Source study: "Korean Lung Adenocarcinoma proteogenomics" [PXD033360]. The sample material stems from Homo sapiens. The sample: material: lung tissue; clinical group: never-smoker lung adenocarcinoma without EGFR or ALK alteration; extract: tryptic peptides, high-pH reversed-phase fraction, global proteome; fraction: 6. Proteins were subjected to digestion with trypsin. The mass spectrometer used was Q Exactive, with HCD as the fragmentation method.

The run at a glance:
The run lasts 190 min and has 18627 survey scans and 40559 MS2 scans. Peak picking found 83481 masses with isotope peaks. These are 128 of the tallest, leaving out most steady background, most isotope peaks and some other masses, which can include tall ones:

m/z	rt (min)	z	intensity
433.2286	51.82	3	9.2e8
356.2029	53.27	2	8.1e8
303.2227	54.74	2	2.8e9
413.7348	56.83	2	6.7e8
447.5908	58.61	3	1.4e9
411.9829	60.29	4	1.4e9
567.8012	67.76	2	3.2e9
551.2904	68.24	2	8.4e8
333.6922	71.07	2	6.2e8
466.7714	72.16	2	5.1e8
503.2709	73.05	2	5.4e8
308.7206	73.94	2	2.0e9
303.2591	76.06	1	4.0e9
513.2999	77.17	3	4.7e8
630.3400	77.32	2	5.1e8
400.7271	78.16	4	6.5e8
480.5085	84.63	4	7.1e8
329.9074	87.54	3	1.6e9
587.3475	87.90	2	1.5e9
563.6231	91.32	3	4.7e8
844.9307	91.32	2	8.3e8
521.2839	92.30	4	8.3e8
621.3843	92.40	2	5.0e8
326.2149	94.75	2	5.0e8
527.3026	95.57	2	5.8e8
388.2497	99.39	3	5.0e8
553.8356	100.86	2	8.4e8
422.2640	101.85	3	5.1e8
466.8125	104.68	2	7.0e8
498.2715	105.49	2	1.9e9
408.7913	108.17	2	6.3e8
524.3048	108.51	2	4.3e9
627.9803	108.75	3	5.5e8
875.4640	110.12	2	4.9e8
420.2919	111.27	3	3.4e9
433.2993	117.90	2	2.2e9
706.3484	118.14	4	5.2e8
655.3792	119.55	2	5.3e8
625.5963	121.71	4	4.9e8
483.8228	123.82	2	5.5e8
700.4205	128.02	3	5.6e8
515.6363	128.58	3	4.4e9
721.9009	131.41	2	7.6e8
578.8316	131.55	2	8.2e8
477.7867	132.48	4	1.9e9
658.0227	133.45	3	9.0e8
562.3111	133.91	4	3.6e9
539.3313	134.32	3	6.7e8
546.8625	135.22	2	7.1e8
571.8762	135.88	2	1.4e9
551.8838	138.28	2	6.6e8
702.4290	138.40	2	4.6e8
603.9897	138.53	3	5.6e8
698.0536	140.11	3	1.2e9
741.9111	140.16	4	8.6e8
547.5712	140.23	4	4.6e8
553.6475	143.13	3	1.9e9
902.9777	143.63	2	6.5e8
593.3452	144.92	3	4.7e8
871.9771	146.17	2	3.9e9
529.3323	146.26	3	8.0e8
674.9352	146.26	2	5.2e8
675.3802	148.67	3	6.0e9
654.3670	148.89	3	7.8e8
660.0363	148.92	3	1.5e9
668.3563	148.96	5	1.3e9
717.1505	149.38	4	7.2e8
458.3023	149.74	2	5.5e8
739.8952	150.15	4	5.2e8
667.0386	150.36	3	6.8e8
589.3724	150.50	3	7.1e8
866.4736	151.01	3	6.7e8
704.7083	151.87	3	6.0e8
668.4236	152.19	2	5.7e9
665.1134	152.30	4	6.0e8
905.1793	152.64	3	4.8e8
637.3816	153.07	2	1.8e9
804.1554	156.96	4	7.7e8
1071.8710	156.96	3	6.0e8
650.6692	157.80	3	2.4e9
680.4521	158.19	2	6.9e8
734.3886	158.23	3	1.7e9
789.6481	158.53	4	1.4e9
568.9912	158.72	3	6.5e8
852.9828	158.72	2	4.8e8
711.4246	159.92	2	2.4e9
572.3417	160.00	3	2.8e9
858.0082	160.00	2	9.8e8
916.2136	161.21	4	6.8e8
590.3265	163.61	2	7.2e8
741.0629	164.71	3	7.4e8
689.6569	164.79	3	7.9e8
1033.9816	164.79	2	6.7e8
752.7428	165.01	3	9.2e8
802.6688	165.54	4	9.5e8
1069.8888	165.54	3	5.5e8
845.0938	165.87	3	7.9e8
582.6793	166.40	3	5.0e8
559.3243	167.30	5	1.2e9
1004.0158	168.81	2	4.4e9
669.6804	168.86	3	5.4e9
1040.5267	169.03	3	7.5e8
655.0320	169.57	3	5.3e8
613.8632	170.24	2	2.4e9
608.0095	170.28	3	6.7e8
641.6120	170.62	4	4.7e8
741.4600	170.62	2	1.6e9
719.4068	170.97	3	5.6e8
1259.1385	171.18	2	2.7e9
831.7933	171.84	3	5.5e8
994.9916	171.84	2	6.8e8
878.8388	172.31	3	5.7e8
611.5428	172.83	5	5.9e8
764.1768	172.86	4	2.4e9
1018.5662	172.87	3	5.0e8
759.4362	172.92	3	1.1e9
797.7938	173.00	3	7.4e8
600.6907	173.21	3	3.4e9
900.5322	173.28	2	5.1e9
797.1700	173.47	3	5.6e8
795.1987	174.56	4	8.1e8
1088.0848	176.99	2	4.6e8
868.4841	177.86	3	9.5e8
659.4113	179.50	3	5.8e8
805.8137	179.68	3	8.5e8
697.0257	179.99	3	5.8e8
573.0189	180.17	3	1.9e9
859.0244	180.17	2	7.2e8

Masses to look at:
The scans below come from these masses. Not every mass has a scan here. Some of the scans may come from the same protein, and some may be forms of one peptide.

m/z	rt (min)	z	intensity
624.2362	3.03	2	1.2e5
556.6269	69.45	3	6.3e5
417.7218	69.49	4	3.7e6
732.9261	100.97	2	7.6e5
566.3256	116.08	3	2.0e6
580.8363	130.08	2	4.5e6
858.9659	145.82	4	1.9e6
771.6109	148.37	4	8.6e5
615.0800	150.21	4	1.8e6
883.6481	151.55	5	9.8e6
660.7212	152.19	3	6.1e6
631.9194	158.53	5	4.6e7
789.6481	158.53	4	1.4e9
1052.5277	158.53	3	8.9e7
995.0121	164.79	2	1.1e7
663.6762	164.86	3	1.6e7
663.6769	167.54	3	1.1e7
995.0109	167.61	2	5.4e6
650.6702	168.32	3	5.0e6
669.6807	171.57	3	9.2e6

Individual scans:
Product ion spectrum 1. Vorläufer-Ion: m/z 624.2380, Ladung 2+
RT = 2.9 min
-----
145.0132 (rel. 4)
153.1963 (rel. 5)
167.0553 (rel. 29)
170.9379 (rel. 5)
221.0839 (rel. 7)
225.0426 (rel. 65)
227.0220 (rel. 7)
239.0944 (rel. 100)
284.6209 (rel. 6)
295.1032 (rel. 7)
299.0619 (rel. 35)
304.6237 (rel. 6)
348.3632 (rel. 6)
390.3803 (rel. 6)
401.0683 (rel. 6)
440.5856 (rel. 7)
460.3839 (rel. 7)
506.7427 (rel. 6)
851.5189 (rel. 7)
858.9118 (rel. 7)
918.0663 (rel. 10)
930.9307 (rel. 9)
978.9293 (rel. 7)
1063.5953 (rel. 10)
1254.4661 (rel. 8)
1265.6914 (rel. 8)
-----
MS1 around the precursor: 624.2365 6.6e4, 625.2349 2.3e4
Fragment ions: no ion series assigned
Peptide matches: none found

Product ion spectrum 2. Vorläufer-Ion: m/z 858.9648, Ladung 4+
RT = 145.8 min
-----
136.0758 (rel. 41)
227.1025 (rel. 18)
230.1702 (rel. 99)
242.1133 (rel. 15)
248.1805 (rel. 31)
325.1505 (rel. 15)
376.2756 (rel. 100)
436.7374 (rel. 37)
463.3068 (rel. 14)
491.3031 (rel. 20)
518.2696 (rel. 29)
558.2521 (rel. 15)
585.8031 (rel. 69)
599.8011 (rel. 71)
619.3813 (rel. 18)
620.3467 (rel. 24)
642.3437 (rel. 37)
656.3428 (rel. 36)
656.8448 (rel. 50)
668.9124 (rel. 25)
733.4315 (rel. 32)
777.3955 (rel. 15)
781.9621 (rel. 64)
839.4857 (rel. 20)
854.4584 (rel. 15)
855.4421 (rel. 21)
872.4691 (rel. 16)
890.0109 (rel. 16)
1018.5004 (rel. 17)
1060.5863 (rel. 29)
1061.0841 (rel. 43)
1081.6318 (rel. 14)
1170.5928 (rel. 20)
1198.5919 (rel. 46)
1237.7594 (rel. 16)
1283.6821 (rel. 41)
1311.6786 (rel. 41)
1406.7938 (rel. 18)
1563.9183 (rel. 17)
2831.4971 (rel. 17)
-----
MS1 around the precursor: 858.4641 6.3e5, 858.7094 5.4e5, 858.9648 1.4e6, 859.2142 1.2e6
Fragment ions: 376.2756: y1, 491.3031: y2, 620.3467: y3, 733.4315: y4, 1237.7594: y6, 619.3813: y6^2, 668.9124: y7^2, 781.9621: y9^2, 1060.5863: y15^2, 872.4691: b5, 436.7374: b5^2, 518.2696: b6^2, 1198.5919: b7, 599.8011: b7^2, 1311.6786: b8, 656.3428: b8^2, 854.4584: b5-H2O, 855.4421: b5-NH3, 1018.5004: b6-NH3, 1170.5928: a7, 1283.6821: a8, 227.1025: PE internal, 242.1133: PGS internal, 558.2521: PGSTTN internal, 136.0758: imm. Y, 230.1702: tag ion, 656.8448: b8^2 13C, 1061.0841: y15^2 13C
Peptide matches: {"[+229.1629]-EERVEYYIPGSTTNPEVFK[+229.1629]LEDK[+229.1629] picked at isotope +2": "80%", "[+229.1629]-EERVEYYIPGSTTN[+0.9840]PEVFK[+229.1629]LEDK[+229.1629] picked at isotope +1": "20%"}

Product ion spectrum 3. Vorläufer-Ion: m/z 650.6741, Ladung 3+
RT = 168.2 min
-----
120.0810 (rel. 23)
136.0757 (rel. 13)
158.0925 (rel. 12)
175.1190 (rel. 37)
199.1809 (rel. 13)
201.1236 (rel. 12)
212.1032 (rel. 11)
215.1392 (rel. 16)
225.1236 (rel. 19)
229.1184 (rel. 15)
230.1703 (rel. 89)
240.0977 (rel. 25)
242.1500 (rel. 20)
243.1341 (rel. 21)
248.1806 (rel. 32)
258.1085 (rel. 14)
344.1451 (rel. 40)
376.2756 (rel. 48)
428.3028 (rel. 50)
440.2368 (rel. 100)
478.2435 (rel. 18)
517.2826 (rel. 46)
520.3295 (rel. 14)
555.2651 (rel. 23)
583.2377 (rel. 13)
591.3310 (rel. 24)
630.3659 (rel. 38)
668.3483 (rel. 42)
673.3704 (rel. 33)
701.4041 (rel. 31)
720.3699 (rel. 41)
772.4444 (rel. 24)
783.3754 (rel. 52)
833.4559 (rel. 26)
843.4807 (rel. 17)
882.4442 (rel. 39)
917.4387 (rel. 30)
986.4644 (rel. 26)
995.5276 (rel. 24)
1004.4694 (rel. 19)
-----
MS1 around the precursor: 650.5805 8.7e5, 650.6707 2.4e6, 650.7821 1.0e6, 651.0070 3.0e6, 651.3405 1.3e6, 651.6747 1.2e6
Fragment ions: 175.1190: y1, 478.2435: y4, 591.3310: y5, 720.3699: y6, 833.4559: y7, 517.2826: y9^2, 673.3704: b5, 917.4387: b7, 1004.4694: b8, 158.0925: y1-NH3, 986.4644: b8-H2O, 230.1703: tag ion
Peptide matches: {"[+229.1629]-GLGTDEDSLIEIICSR": "99%"}

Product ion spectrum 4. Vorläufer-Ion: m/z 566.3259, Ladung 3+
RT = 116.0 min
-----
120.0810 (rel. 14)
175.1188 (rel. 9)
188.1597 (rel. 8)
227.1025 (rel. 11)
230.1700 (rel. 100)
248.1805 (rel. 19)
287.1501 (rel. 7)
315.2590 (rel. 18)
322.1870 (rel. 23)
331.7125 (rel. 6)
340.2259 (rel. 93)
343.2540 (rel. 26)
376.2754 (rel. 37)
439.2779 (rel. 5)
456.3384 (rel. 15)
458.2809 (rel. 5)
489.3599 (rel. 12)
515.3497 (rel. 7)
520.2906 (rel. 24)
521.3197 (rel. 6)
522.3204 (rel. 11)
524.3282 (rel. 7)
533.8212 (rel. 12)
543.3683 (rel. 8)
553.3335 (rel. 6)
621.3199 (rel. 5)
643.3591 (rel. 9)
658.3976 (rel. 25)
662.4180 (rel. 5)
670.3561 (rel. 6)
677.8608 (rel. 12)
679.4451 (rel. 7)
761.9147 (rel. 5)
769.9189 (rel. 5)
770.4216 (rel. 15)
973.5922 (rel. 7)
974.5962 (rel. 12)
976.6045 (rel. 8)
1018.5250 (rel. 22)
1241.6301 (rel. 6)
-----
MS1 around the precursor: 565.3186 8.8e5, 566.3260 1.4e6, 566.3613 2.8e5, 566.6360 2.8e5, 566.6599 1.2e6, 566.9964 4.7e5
Fragment ions: 376.2754: y1, 679.4451: y3, 340.2259: y3^2, 520.2906: y7^2, 1241.6301: y9, 621.3199: y9^2, 677.8608: y10^2, 343.2540: b1, 456.3384: b2, 543.3683: b3, 658.3976: b4, 1018.5250: b8, 515.3497: y2-NH3, 662.4180: y3-NH3, 331.7125: y3-NH3^2, 315.2590: a1, 120.0810: imm. F, 230.1700: tag ion
Peptide matches: {"[+229.1629]-IISDTSGDFRK[+229.1629]": "99%"}

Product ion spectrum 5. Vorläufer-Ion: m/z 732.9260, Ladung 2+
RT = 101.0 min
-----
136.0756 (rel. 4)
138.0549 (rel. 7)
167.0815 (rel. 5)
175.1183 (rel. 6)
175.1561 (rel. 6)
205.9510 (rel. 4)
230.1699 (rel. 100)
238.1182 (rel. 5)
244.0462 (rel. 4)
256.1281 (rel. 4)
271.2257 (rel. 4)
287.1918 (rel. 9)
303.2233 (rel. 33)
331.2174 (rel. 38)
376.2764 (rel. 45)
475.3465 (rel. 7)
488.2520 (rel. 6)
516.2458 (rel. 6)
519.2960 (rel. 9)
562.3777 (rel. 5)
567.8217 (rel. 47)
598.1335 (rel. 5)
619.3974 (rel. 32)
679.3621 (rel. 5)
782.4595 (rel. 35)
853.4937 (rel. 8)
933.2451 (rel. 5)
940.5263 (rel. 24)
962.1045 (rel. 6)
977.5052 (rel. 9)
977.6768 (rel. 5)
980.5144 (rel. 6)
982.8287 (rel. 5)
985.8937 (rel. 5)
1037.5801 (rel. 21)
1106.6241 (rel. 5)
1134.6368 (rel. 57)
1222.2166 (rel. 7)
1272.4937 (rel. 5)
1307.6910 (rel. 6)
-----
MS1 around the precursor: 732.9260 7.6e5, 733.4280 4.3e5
Fragment ions: 376.2764: y1, 475.3465: y2, 562.3777: y3, 619.3974: y4, 782.4595: y5, 853.4937: y6, 940.5263: y7, 1037.5801: y8, 519.2960: y8^2, 1134.6368: y9, 567.8217: y9^2, 331.2174: b1, 303.2233: a1, 238.1182: PSA-H2O internal, 256.1281: PSA internal, 516.2458: PPSAY internal, 136.0756: imm. Y, 230.1699: tag ion
Peptide matches: {"[+229.1629]-TPPSAYGSVK[+229.1629]": "99%"}

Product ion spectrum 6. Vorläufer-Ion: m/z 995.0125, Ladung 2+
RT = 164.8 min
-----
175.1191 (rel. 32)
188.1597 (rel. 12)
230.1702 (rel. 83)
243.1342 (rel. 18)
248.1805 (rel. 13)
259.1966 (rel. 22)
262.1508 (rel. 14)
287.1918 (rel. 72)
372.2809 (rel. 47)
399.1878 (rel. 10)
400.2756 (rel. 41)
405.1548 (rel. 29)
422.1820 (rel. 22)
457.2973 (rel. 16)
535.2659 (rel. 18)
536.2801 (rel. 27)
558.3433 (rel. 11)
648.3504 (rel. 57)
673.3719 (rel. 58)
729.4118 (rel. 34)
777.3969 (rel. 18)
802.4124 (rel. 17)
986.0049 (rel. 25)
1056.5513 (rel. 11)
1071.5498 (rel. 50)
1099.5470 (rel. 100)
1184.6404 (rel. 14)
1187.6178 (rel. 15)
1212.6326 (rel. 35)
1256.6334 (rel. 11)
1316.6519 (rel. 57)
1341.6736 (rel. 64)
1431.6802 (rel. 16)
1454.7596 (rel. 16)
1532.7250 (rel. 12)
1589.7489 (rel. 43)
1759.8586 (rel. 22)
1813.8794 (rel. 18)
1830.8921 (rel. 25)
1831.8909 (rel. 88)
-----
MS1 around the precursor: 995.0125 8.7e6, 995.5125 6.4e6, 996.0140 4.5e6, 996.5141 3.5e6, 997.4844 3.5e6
Fragment ions: 175.1191: y1, 262.1508: y2, 422.1820: y3, 535.2659: y4, 648.3504: y5, 777.3969: y6, 1187.6178: y10, 1316.6519: y11, 1431.6802: y12, 1532.7250: y13, 1589.7489: y14, 287.1918: b1, 400.2756: b2, 457.2973: b3, 558.3433: b4, 673.3719: b5, 802.4124: b6, 1099.5470: b9, 1212.6326: b10, 1341.6736: b11, 1454.7596: b12, 405.1548: y3-NH3, 259.1966: a1, 372.2809: a2, 1071.5498: a9, 1184.6404: a10, 986.0049: precursor-H2O^2, 243.1342: IE internal, 230.1702: tag ion
Peptide matches: {"[+229.1629]-GLGTDED[-18.0106]SLIEIIC[+57.0215]SR": "45%", "[+229.1629]-GLGTDEDS[-18.0106]LIEIIC[+57.0215]SR": "40%"}

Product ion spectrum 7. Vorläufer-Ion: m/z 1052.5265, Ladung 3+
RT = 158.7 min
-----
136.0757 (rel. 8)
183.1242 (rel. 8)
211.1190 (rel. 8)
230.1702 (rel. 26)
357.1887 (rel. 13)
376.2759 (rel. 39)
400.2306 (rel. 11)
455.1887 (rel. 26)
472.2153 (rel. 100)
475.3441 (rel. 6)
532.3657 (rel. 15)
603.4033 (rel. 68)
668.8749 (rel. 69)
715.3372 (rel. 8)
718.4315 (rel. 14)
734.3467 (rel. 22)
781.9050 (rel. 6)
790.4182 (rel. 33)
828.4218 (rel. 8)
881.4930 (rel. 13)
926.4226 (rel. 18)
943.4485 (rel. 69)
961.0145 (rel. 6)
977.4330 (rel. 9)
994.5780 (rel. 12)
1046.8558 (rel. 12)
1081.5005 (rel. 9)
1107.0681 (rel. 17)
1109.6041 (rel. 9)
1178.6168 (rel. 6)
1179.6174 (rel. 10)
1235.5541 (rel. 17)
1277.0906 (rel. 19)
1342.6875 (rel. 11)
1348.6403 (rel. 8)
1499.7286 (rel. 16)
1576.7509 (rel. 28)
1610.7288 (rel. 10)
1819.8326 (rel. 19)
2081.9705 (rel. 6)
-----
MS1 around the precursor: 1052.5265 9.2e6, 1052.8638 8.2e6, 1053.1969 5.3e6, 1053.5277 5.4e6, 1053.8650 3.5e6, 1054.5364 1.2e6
Fragment ions: 376.2759: y1, 475.3441: y2, 532.3657: y3, 603.4033: y4, 718.4315: y5, 881.4930: y6, 994.5780: y7, 1109.6041: y8, 668.8749: y10^2, 790.4182: y12^2, 961.0145: y15^2, 1107.0681: y17^2, 1342.6875: y22^2, 357.1887: b3, 472.2153: b4, 715.3372: b7, 828.4218: b8, 943.4485: b9, 1235.5541: b11, 1348.6403: b12, 1576.7509: b14, 1819.8326: b16, 1081.5005: b19^2, 1277.0906: b22^2, 781.9050: y12-NH3^2, 211.1190: b2-NH3, 455.1887: b4-NH3, 926.4226: b9-NH3, 1046.8558: precursor-NH3^3, 136.0757: imm. Y, 230.1702: tag ion
Peptide matches: {"RAEDGSVIDYELIDQDARDLYDAGVK[+229.1629]": "99%"}

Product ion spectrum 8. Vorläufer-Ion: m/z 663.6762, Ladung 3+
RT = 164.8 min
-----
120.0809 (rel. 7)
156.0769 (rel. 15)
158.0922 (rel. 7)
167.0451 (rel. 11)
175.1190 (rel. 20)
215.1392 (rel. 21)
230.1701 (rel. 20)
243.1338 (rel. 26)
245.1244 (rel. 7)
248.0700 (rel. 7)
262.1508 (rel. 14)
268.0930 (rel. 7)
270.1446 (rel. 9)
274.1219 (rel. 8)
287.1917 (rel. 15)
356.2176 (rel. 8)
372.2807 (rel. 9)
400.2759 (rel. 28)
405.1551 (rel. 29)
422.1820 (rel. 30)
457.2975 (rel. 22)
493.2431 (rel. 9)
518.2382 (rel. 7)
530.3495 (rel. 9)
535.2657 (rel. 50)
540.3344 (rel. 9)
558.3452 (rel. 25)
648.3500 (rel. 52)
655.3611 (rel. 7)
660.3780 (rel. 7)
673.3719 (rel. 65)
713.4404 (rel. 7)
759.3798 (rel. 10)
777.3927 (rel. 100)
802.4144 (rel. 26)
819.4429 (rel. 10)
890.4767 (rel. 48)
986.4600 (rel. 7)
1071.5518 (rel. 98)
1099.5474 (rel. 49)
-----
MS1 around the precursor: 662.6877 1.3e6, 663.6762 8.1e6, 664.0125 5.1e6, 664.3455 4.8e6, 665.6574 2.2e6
Fragment ions: no ion series assigned
Peptide matches: no confident match

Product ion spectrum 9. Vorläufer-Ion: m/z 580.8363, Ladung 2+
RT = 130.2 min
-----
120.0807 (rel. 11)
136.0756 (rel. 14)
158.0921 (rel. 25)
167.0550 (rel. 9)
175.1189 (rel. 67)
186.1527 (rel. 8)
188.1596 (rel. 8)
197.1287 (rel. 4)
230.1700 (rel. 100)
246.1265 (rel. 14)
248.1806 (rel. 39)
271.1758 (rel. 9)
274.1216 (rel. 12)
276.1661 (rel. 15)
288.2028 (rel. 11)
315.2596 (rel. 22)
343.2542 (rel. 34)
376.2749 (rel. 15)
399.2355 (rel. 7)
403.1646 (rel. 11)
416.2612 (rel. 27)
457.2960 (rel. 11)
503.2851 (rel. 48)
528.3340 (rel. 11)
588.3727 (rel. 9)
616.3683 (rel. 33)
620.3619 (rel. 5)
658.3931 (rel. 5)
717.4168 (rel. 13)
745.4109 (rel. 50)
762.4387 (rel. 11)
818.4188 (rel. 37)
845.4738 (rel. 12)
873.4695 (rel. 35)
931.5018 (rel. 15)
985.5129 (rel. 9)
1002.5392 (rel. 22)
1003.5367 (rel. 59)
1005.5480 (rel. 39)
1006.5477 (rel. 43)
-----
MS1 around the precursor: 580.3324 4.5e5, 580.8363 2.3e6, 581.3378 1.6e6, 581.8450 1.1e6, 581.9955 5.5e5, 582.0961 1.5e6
Fragment ions: 175.1189: y1, 288.2028: y2, 416.2612: y3, 658.3931: y5, 818.4188: y6, 343.2542: b1, 503.2851: b2, 616.3683: b3, 745.4109: b4, 873.4695: b5, 158.0921: y1-NH3, 271.1758: y2-NH3, 399.2355: y3-NH3, 315.2596: a1, 588.3727: a3, 717.4168: a4, 845.4738: a5, 246.1265: C[+57.0215]L-CO internal, 274.1216: C[+57.0215]L internal, 403.1646: C[+57.0215]LE internal, 230.1700: tag ion
Peptide matches: {"[+229.1629]-IC[+57.0215]LEQLR": "99%"}

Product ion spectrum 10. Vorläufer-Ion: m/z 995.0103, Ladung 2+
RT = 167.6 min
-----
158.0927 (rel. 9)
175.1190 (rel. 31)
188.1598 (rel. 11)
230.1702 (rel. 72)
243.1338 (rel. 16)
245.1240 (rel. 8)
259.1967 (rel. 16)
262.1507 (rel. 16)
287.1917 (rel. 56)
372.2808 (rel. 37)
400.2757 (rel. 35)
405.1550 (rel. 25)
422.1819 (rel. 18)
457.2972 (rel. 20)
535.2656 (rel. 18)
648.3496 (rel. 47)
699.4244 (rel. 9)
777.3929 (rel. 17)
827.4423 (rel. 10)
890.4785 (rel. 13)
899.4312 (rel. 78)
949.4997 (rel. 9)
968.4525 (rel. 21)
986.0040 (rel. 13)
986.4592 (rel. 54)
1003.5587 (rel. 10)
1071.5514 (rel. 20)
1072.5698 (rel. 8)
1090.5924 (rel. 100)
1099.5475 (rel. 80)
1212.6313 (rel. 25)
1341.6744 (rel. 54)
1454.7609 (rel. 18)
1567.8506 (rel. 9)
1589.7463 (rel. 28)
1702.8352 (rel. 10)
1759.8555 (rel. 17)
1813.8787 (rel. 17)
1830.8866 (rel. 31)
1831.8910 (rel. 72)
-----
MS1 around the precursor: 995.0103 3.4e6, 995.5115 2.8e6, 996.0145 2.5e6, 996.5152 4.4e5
Fragment ions: 175.1190: y1, 262.1507: y2, 422.1819: y3, 535.2656: y4, 648.3496: y5, 777.3929: y6, 890.4785: y7, 1003.5587: y8, 1090.5924: y9, 1589.7463: y14, 1702.8352: y15, 287.1917: b1, 400.2757: b2, 457.2972: b3, 899.4312: b7, 986.4592: b8, 1099.5475: b9, 1212.6313: b10, 1341.6744: b11, 1454.7609: b12, 1567.8506: b13, 158.0927: y1-NH3, 245.1240: y2-NH3, 405.1550: y3-NH3, 968.4525: b8-H2O, 259.1967: a1, 372.2808: a2, 1071.5514: a9, 986.0040: precursor-H2O^2, 243.1338: IE internal, 230.1702: tag ion
Peptide matches: {"[+229.1629]-GLGTD[-18.0106]EDSLIEIIC[+57.0215]SR": "30%", "[+229.1629]-GLGTDED[-18.0106]SLIEIIC[+57.0215]SR": "30%", "[+229.1629]-GLGTDE[-18.0106]DSLIEIIC[+57.0215]SR": "15%", "[+229.1629]-GLGT[-18.0106]DEDSLIEIIC[+57.0215]SR": "10%"}

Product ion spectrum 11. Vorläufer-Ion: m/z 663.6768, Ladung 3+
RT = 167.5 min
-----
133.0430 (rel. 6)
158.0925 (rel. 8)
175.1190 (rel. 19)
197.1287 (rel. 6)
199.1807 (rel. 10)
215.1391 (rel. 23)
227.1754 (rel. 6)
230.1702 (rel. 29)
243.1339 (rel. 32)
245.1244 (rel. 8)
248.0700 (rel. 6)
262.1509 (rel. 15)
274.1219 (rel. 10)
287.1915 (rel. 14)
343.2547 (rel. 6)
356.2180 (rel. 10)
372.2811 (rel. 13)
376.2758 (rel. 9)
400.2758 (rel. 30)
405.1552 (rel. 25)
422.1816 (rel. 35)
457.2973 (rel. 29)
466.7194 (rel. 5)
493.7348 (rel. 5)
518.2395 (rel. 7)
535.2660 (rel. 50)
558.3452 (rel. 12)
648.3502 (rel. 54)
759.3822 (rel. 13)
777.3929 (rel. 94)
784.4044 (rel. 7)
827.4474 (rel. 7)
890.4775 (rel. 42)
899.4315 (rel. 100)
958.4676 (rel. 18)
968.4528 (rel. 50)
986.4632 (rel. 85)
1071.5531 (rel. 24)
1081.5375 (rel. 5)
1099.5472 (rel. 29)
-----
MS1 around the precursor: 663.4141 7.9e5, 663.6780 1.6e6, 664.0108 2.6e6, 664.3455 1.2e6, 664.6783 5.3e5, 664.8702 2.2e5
Fragment ions: 175.1190: y1, 262.1509: y2, 422.1816: y3, 535.2660: y4, 648.3502: y5, 777.3929: y6, 890.4775: y7, 287.1915: b1, 400.2758: b2, 457.2973: b3, 558.3452: b4, 784.4044: b6, 899.4315: b7, 986.4632: b8, 1099.5472: b9, 158.0925: y1-NH3, 245.1244: y2-NH3, 405.1552: y3-NH3, 518.2395: y4-NH3, 759.3822: y6-H2O, 968.4528: b8-H2O, 1081.5375: b9-H2O, 372.2811: a2, 958.4676: a8, 1071.5531: a9, 199.1807: LI-CO internal, 215.1391: IE-CO internal, 227.1754: LI internal, 243.1339: IE internal, 248.0700: C[+57.0215]S internal, 274.1219: IC[+57.0215] internal, 356.2180: LIE internal, 133.0430: imm. C(cam), 230.1702: tag ion
Peptide matches: {"[+229.1629]-GLGTD[-18.0106]EDSLIEIIC[+57.0215]SR": "55%", "[+229.1629]-GLGTDE[-18.0106]DSLIEIIC[+57.0215]SR": "30%", "[+229.1629]-GLGTDED[-18.0106]SLIEIIC[+57.0215]SR": "10%"}

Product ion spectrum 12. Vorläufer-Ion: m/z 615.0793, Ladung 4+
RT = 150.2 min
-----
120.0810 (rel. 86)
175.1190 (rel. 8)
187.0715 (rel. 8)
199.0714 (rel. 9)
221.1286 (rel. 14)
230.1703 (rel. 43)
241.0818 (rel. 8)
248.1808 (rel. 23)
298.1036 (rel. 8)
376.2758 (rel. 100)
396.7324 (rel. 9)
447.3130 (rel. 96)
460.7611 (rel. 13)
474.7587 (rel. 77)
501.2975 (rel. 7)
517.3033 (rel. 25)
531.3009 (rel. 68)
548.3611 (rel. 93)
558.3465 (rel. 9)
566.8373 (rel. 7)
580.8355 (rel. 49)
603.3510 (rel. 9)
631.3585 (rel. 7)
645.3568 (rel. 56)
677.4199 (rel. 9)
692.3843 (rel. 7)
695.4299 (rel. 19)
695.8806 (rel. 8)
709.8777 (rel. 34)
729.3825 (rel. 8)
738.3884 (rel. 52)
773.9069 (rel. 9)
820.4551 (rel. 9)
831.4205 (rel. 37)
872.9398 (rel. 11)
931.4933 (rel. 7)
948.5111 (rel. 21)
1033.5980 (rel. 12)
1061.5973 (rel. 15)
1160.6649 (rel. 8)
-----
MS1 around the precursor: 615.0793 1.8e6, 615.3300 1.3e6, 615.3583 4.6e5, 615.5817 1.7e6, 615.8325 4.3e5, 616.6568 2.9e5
Fragment ions: 376.2758: y1, 447.3130: y2, 548.3611: y3, 695.4299: y4, 501.2975: b2, 820.4551: b5, 948.5111: b6, 474.7587: b6^2, 1061.5973: b7, 531.3009: b7^2, 1160.6649: b8, 580.8355: b8^2, 645.3568: b9^2, 709.8777: b10^2, 738.3884: b11^2, 773.9069: b12^2, 831.4205: b13^2, 677.4199: y4-H2O, 729.3825: b11-H2O^2, 872.9398: b14-H2O^2, 1033.5980: a7, 187.0715: EG internal, 120.0810: imm. F, 230.1703: tag ion
Peptide matches: {"[+229.1629]-RDYGVQLVEEGADTFTAK[+229.1629]": "99%"}

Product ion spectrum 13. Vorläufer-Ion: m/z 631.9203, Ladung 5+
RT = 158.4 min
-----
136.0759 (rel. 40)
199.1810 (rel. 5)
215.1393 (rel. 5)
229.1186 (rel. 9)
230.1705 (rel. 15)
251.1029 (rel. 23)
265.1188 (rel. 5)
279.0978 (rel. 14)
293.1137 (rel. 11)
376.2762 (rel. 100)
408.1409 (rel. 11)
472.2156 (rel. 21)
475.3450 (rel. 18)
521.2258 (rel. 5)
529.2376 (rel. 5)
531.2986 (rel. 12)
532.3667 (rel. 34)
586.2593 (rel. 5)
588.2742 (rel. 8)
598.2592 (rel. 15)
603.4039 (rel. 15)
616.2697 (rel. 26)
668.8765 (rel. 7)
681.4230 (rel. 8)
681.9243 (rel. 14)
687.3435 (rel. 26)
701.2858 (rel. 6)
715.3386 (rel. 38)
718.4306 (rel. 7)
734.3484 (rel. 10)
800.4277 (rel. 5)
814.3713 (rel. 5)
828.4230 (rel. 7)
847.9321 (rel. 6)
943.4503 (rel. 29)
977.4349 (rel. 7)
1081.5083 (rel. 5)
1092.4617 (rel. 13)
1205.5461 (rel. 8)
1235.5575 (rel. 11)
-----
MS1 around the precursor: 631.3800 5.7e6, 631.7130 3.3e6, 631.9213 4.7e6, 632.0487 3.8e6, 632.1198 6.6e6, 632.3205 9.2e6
The same neutral mass as scan 7, in a different charge state and at about the same time. Shared peaks include scan 7's b11, b19^2, y1, y2, y3, y4, y5 and y10^2.
Fragment ions: 376.2762: y1, 475.3450: y2, 532.3667: y3, 603.4039: y4, 718.4306: y5, 668.8765: y10^2, 847.9321: y13^2, 472.2156: b4, 529.2376: b5, 616.2697: b6, 715.3386: b7, 828.4230: b8, 943.4503: b9, 1235.5575: b11, 1081.5083: b19^2, 598.2592: b6-H2O, 588.2742: a6, 687.3435: a7, 800.4277: a8, 229.1186: ID internal, 251.1029: DY-CO internal, 265.1188: YE-CO internal, 279.0978: DY internal, 293.1137: YE internal, 408.1409: DYE internal, 521.2258: IDYE internal, 136.0759: imm. Y, 230.1705: tag ion
Peptide matches: {"RAEDGSVIDYELIDQDARDLYDAGVK[+229.1629]": "99%"}

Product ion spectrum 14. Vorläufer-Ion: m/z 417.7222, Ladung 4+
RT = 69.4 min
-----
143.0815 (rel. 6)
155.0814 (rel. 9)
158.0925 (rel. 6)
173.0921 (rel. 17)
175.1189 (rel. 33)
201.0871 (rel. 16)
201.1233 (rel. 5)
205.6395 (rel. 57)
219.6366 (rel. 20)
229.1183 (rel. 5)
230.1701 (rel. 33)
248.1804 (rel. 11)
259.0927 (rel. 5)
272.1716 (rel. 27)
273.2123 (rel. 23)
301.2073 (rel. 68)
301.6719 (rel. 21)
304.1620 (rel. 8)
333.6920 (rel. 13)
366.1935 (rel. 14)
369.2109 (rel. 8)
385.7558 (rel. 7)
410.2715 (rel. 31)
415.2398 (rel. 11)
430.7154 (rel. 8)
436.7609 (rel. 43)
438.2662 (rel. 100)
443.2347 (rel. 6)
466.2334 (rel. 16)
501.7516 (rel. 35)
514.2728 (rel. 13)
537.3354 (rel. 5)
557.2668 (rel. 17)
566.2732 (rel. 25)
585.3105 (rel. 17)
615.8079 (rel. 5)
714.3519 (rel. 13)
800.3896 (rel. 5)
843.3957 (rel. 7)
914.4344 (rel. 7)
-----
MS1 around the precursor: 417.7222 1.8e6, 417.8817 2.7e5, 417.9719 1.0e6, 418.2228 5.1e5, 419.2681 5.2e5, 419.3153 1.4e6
Fragment ions: 175.1189: y1, 304.1620: y2, 301.6719: y5^2, 366.1935: y6^2, 430.7154: y7^2, 466.2334: y8^2, 501.7516: y9^2, 566.2732: y10^2, 615.8079: y11^2, 301.2073: b1, 438.2662: b2, 219.6366: b2^2, 537.3354: b3, 333.6920: b4^2, 369.2109: b5^2, 158.0925: y1-NH3, 443.2347: y3-NH3, 514.2728: y4-NH3, 585.3105: y5-NH3, 714.3519: y6-NH3, 843.3957: y7-NH3, 914.4344: y8-NH3, 557.2668: y10-H2O^2, 273.2123: a1, 410.2715: a2, 143.0815: AA internal, 173.0921: EA-CO internal, 201.0871: EA internal, 201.1233: VE-CO internal, 229.1183: VE internal, 259.0927: EE internal, 230.1701: tag ion
Peptide matches: {"[+229.1629]-AHVEAAEEAARER": "99%"}

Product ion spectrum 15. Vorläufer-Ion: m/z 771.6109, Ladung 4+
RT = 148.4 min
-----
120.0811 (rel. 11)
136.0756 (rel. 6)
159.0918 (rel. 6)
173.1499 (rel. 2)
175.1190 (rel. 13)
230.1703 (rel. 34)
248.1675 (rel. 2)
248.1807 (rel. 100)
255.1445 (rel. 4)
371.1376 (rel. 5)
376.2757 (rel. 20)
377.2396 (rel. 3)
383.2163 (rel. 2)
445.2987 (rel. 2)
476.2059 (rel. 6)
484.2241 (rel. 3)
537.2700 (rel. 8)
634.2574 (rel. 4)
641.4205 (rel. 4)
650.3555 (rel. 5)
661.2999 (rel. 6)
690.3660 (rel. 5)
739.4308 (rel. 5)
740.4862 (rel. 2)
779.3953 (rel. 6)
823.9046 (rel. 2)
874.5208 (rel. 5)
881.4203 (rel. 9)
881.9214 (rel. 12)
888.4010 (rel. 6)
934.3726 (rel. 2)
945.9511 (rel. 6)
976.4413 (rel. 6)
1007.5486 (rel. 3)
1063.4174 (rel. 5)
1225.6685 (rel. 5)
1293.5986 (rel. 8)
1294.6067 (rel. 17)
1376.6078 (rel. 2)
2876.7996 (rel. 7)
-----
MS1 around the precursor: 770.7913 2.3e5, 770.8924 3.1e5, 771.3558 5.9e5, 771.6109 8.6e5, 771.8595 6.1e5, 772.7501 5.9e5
Fragment ions: 175.1190: y1, 476.2059: y6^2, 661.2999: y9^2, 888.4010: y13^2, 377.2396: b1, 537.2700: b2, 650.3555: b3, 779.3953: b4, 823.9046: b11^2, 881.4203: b12^2, 1376.6078: b19^2, 634.2574: y4-NH3, 934.3726: y6-NH3, 1063.4174: y7-NH3, 120.0811: imm. F, 159.0918: imm. W, 230.1703: tag ion, 881.9214: b12^2 13C
Peptide matches: {"[+229.1629]-FC[+57.0215]LEENERPLEDQLENWC[+57.0215]C[+57.0215]RR picked at isotope +1": "99%"}

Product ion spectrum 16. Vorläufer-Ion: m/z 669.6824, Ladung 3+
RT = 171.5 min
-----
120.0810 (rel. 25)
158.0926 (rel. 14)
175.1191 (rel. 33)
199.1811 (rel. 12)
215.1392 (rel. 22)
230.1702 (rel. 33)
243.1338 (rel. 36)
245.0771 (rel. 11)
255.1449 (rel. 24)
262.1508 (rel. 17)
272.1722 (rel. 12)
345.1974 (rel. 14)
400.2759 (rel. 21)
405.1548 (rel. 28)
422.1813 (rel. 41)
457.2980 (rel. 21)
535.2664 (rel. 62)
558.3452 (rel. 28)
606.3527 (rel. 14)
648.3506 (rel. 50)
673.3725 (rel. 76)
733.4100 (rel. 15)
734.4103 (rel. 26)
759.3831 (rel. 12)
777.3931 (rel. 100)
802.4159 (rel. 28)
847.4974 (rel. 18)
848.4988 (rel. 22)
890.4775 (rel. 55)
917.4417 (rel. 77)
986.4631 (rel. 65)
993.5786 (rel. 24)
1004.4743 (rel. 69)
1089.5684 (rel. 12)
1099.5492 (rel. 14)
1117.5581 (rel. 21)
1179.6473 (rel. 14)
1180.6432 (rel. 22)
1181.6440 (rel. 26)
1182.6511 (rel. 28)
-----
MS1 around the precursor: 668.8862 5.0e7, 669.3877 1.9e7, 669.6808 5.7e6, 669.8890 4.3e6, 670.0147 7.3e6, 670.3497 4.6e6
Relative to scan 3, this peptide measures about 57.02 Da heavier. Shared peaks include that scan's b5, b7, b8 and y1. Shifted by that mass: that scan's y4 to 535.2664, y5 to 648.3506, y6 to 777.3931, y7 to 890.4775.
Fragment ions: 175.1191: y1, 262.1508: y2, 422.1813: y3, 535.2664: y4, 648.3506: y5, 777.3931: y6, 890.4775: y7, 400.2759: b2, 457.2980: b3, 558.3452: b4, 673.3725: b5, 802.4159: b6, 917.4417: b7, 1004.4743: b8, 1117.5581: b9, 158.0926: y1-NH3, 405.1548: y3-NH3, 759.3831: y6-H2O, 986.4631: b8-H2O, 1099.5492: b9-H2O, 1089.5684: a9, 215.1392: IE-CO internal, 243.1338: IE internal, 245.0771: DE internal, 230.1702: tag ion
Peptide matches: {"[+229.1629]-GLGTDEDSLIEIIC[+57.0215]SR": "99%"}

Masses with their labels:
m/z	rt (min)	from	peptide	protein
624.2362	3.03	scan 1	no label	-
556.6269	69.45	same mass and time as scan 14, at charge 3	[+229.1629]-AHVEAAEEAARER	TRIM56
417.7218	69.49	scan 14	[+229.1629]-AHVEAAEEAARER	TRIM56
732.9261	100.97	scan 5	[+229.1629]-TPPSAYGSVK[+229.1629]	ANXA2 (or a close relative)
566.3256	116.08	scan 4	[+229.1629]-IISDTSGDFRK[+229.1629]	ANXA2 (or a close relative)
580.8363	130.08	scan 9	[+229.1629]-IC[+57.0215]LEQLR	TRIM56
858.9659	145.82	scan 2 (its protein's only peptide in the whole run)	[+229.1629]-EERVEYYIPGSTTNPEVFK[+229.1629]LEDK[+229.1629] picked at isotope +2 (uncertain)	CDCP1 (rests on one peptide)
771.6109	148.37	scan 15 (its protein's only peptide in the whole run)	[+229.1629]-FC[+57.0215]LEENERPLEDQLENWC[+57.0215]C[+57.0215]RR picked at isotope +1	KMT2A (rests on one peptide)
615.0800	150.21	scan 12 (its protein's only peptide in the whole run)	[+229.1629]-RDYGVQLVEEGADTFTAK[+229.1629]	MRPL15 (rests on one peptide)
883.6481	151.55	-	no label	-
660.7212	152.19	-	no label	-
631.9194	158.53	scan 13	RAEDGSVIDYELIDQDARDLYDAGVK[+229.1629]	ANXA2
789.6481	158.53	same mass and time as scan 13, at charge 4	RAEDGSVIDYELIDQDARDLYDAGVK[+229.1629]	ANXA2
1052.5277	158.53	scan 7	RAEDGSVIDYELIDQDARDLYDAGVK[+229.1629]	ANXA2
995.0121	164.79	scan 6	[+229.1629]-GLGTDED[-18.0106]SLIEIIC[+57.0215]SR (site uncertain)	ANXA2 (or a close relative)
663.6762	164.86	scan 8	no label	-
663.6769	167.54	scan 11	[+229.1629]-GLGTD[-18.0106]EDSLIEIIC[+57.0215]SR (site uncertain)	ANXA2 (or a close relative)
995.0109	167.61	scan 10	[+229.1629]-GLGTD[-18.0106]EDSLIEIIC[+57.0215]SR (site uncertain)	ANXA2 (or a close relative)
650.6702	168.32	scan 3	[+229.1629]-GLGTDEDSLIEIICSR	ANXA2 (or a close relative)
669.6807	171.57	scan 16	[+229.1629]-GLGTDEDSLIEIIC[+57.0215]SR	ANXA2 (or a close relative)

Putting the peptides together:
- Scans 3, 4, 5, 6, 7, 10, 11, 13 and 16: 4 peptides of Annexin A2 (ANXA2, P07355). These scans cover residues 19-28, 120-135, 159-169 and 179-204 of its 339 residues. 3 of the peptides could also come from a close relative.
- Scans 9 and 14: 2 peptides of E3 ubiquitin-protein ligase TRIM56 (TRIM56, Q9BRZ2). These scans cover residues 23-29 and 279-291 of its 755 residues.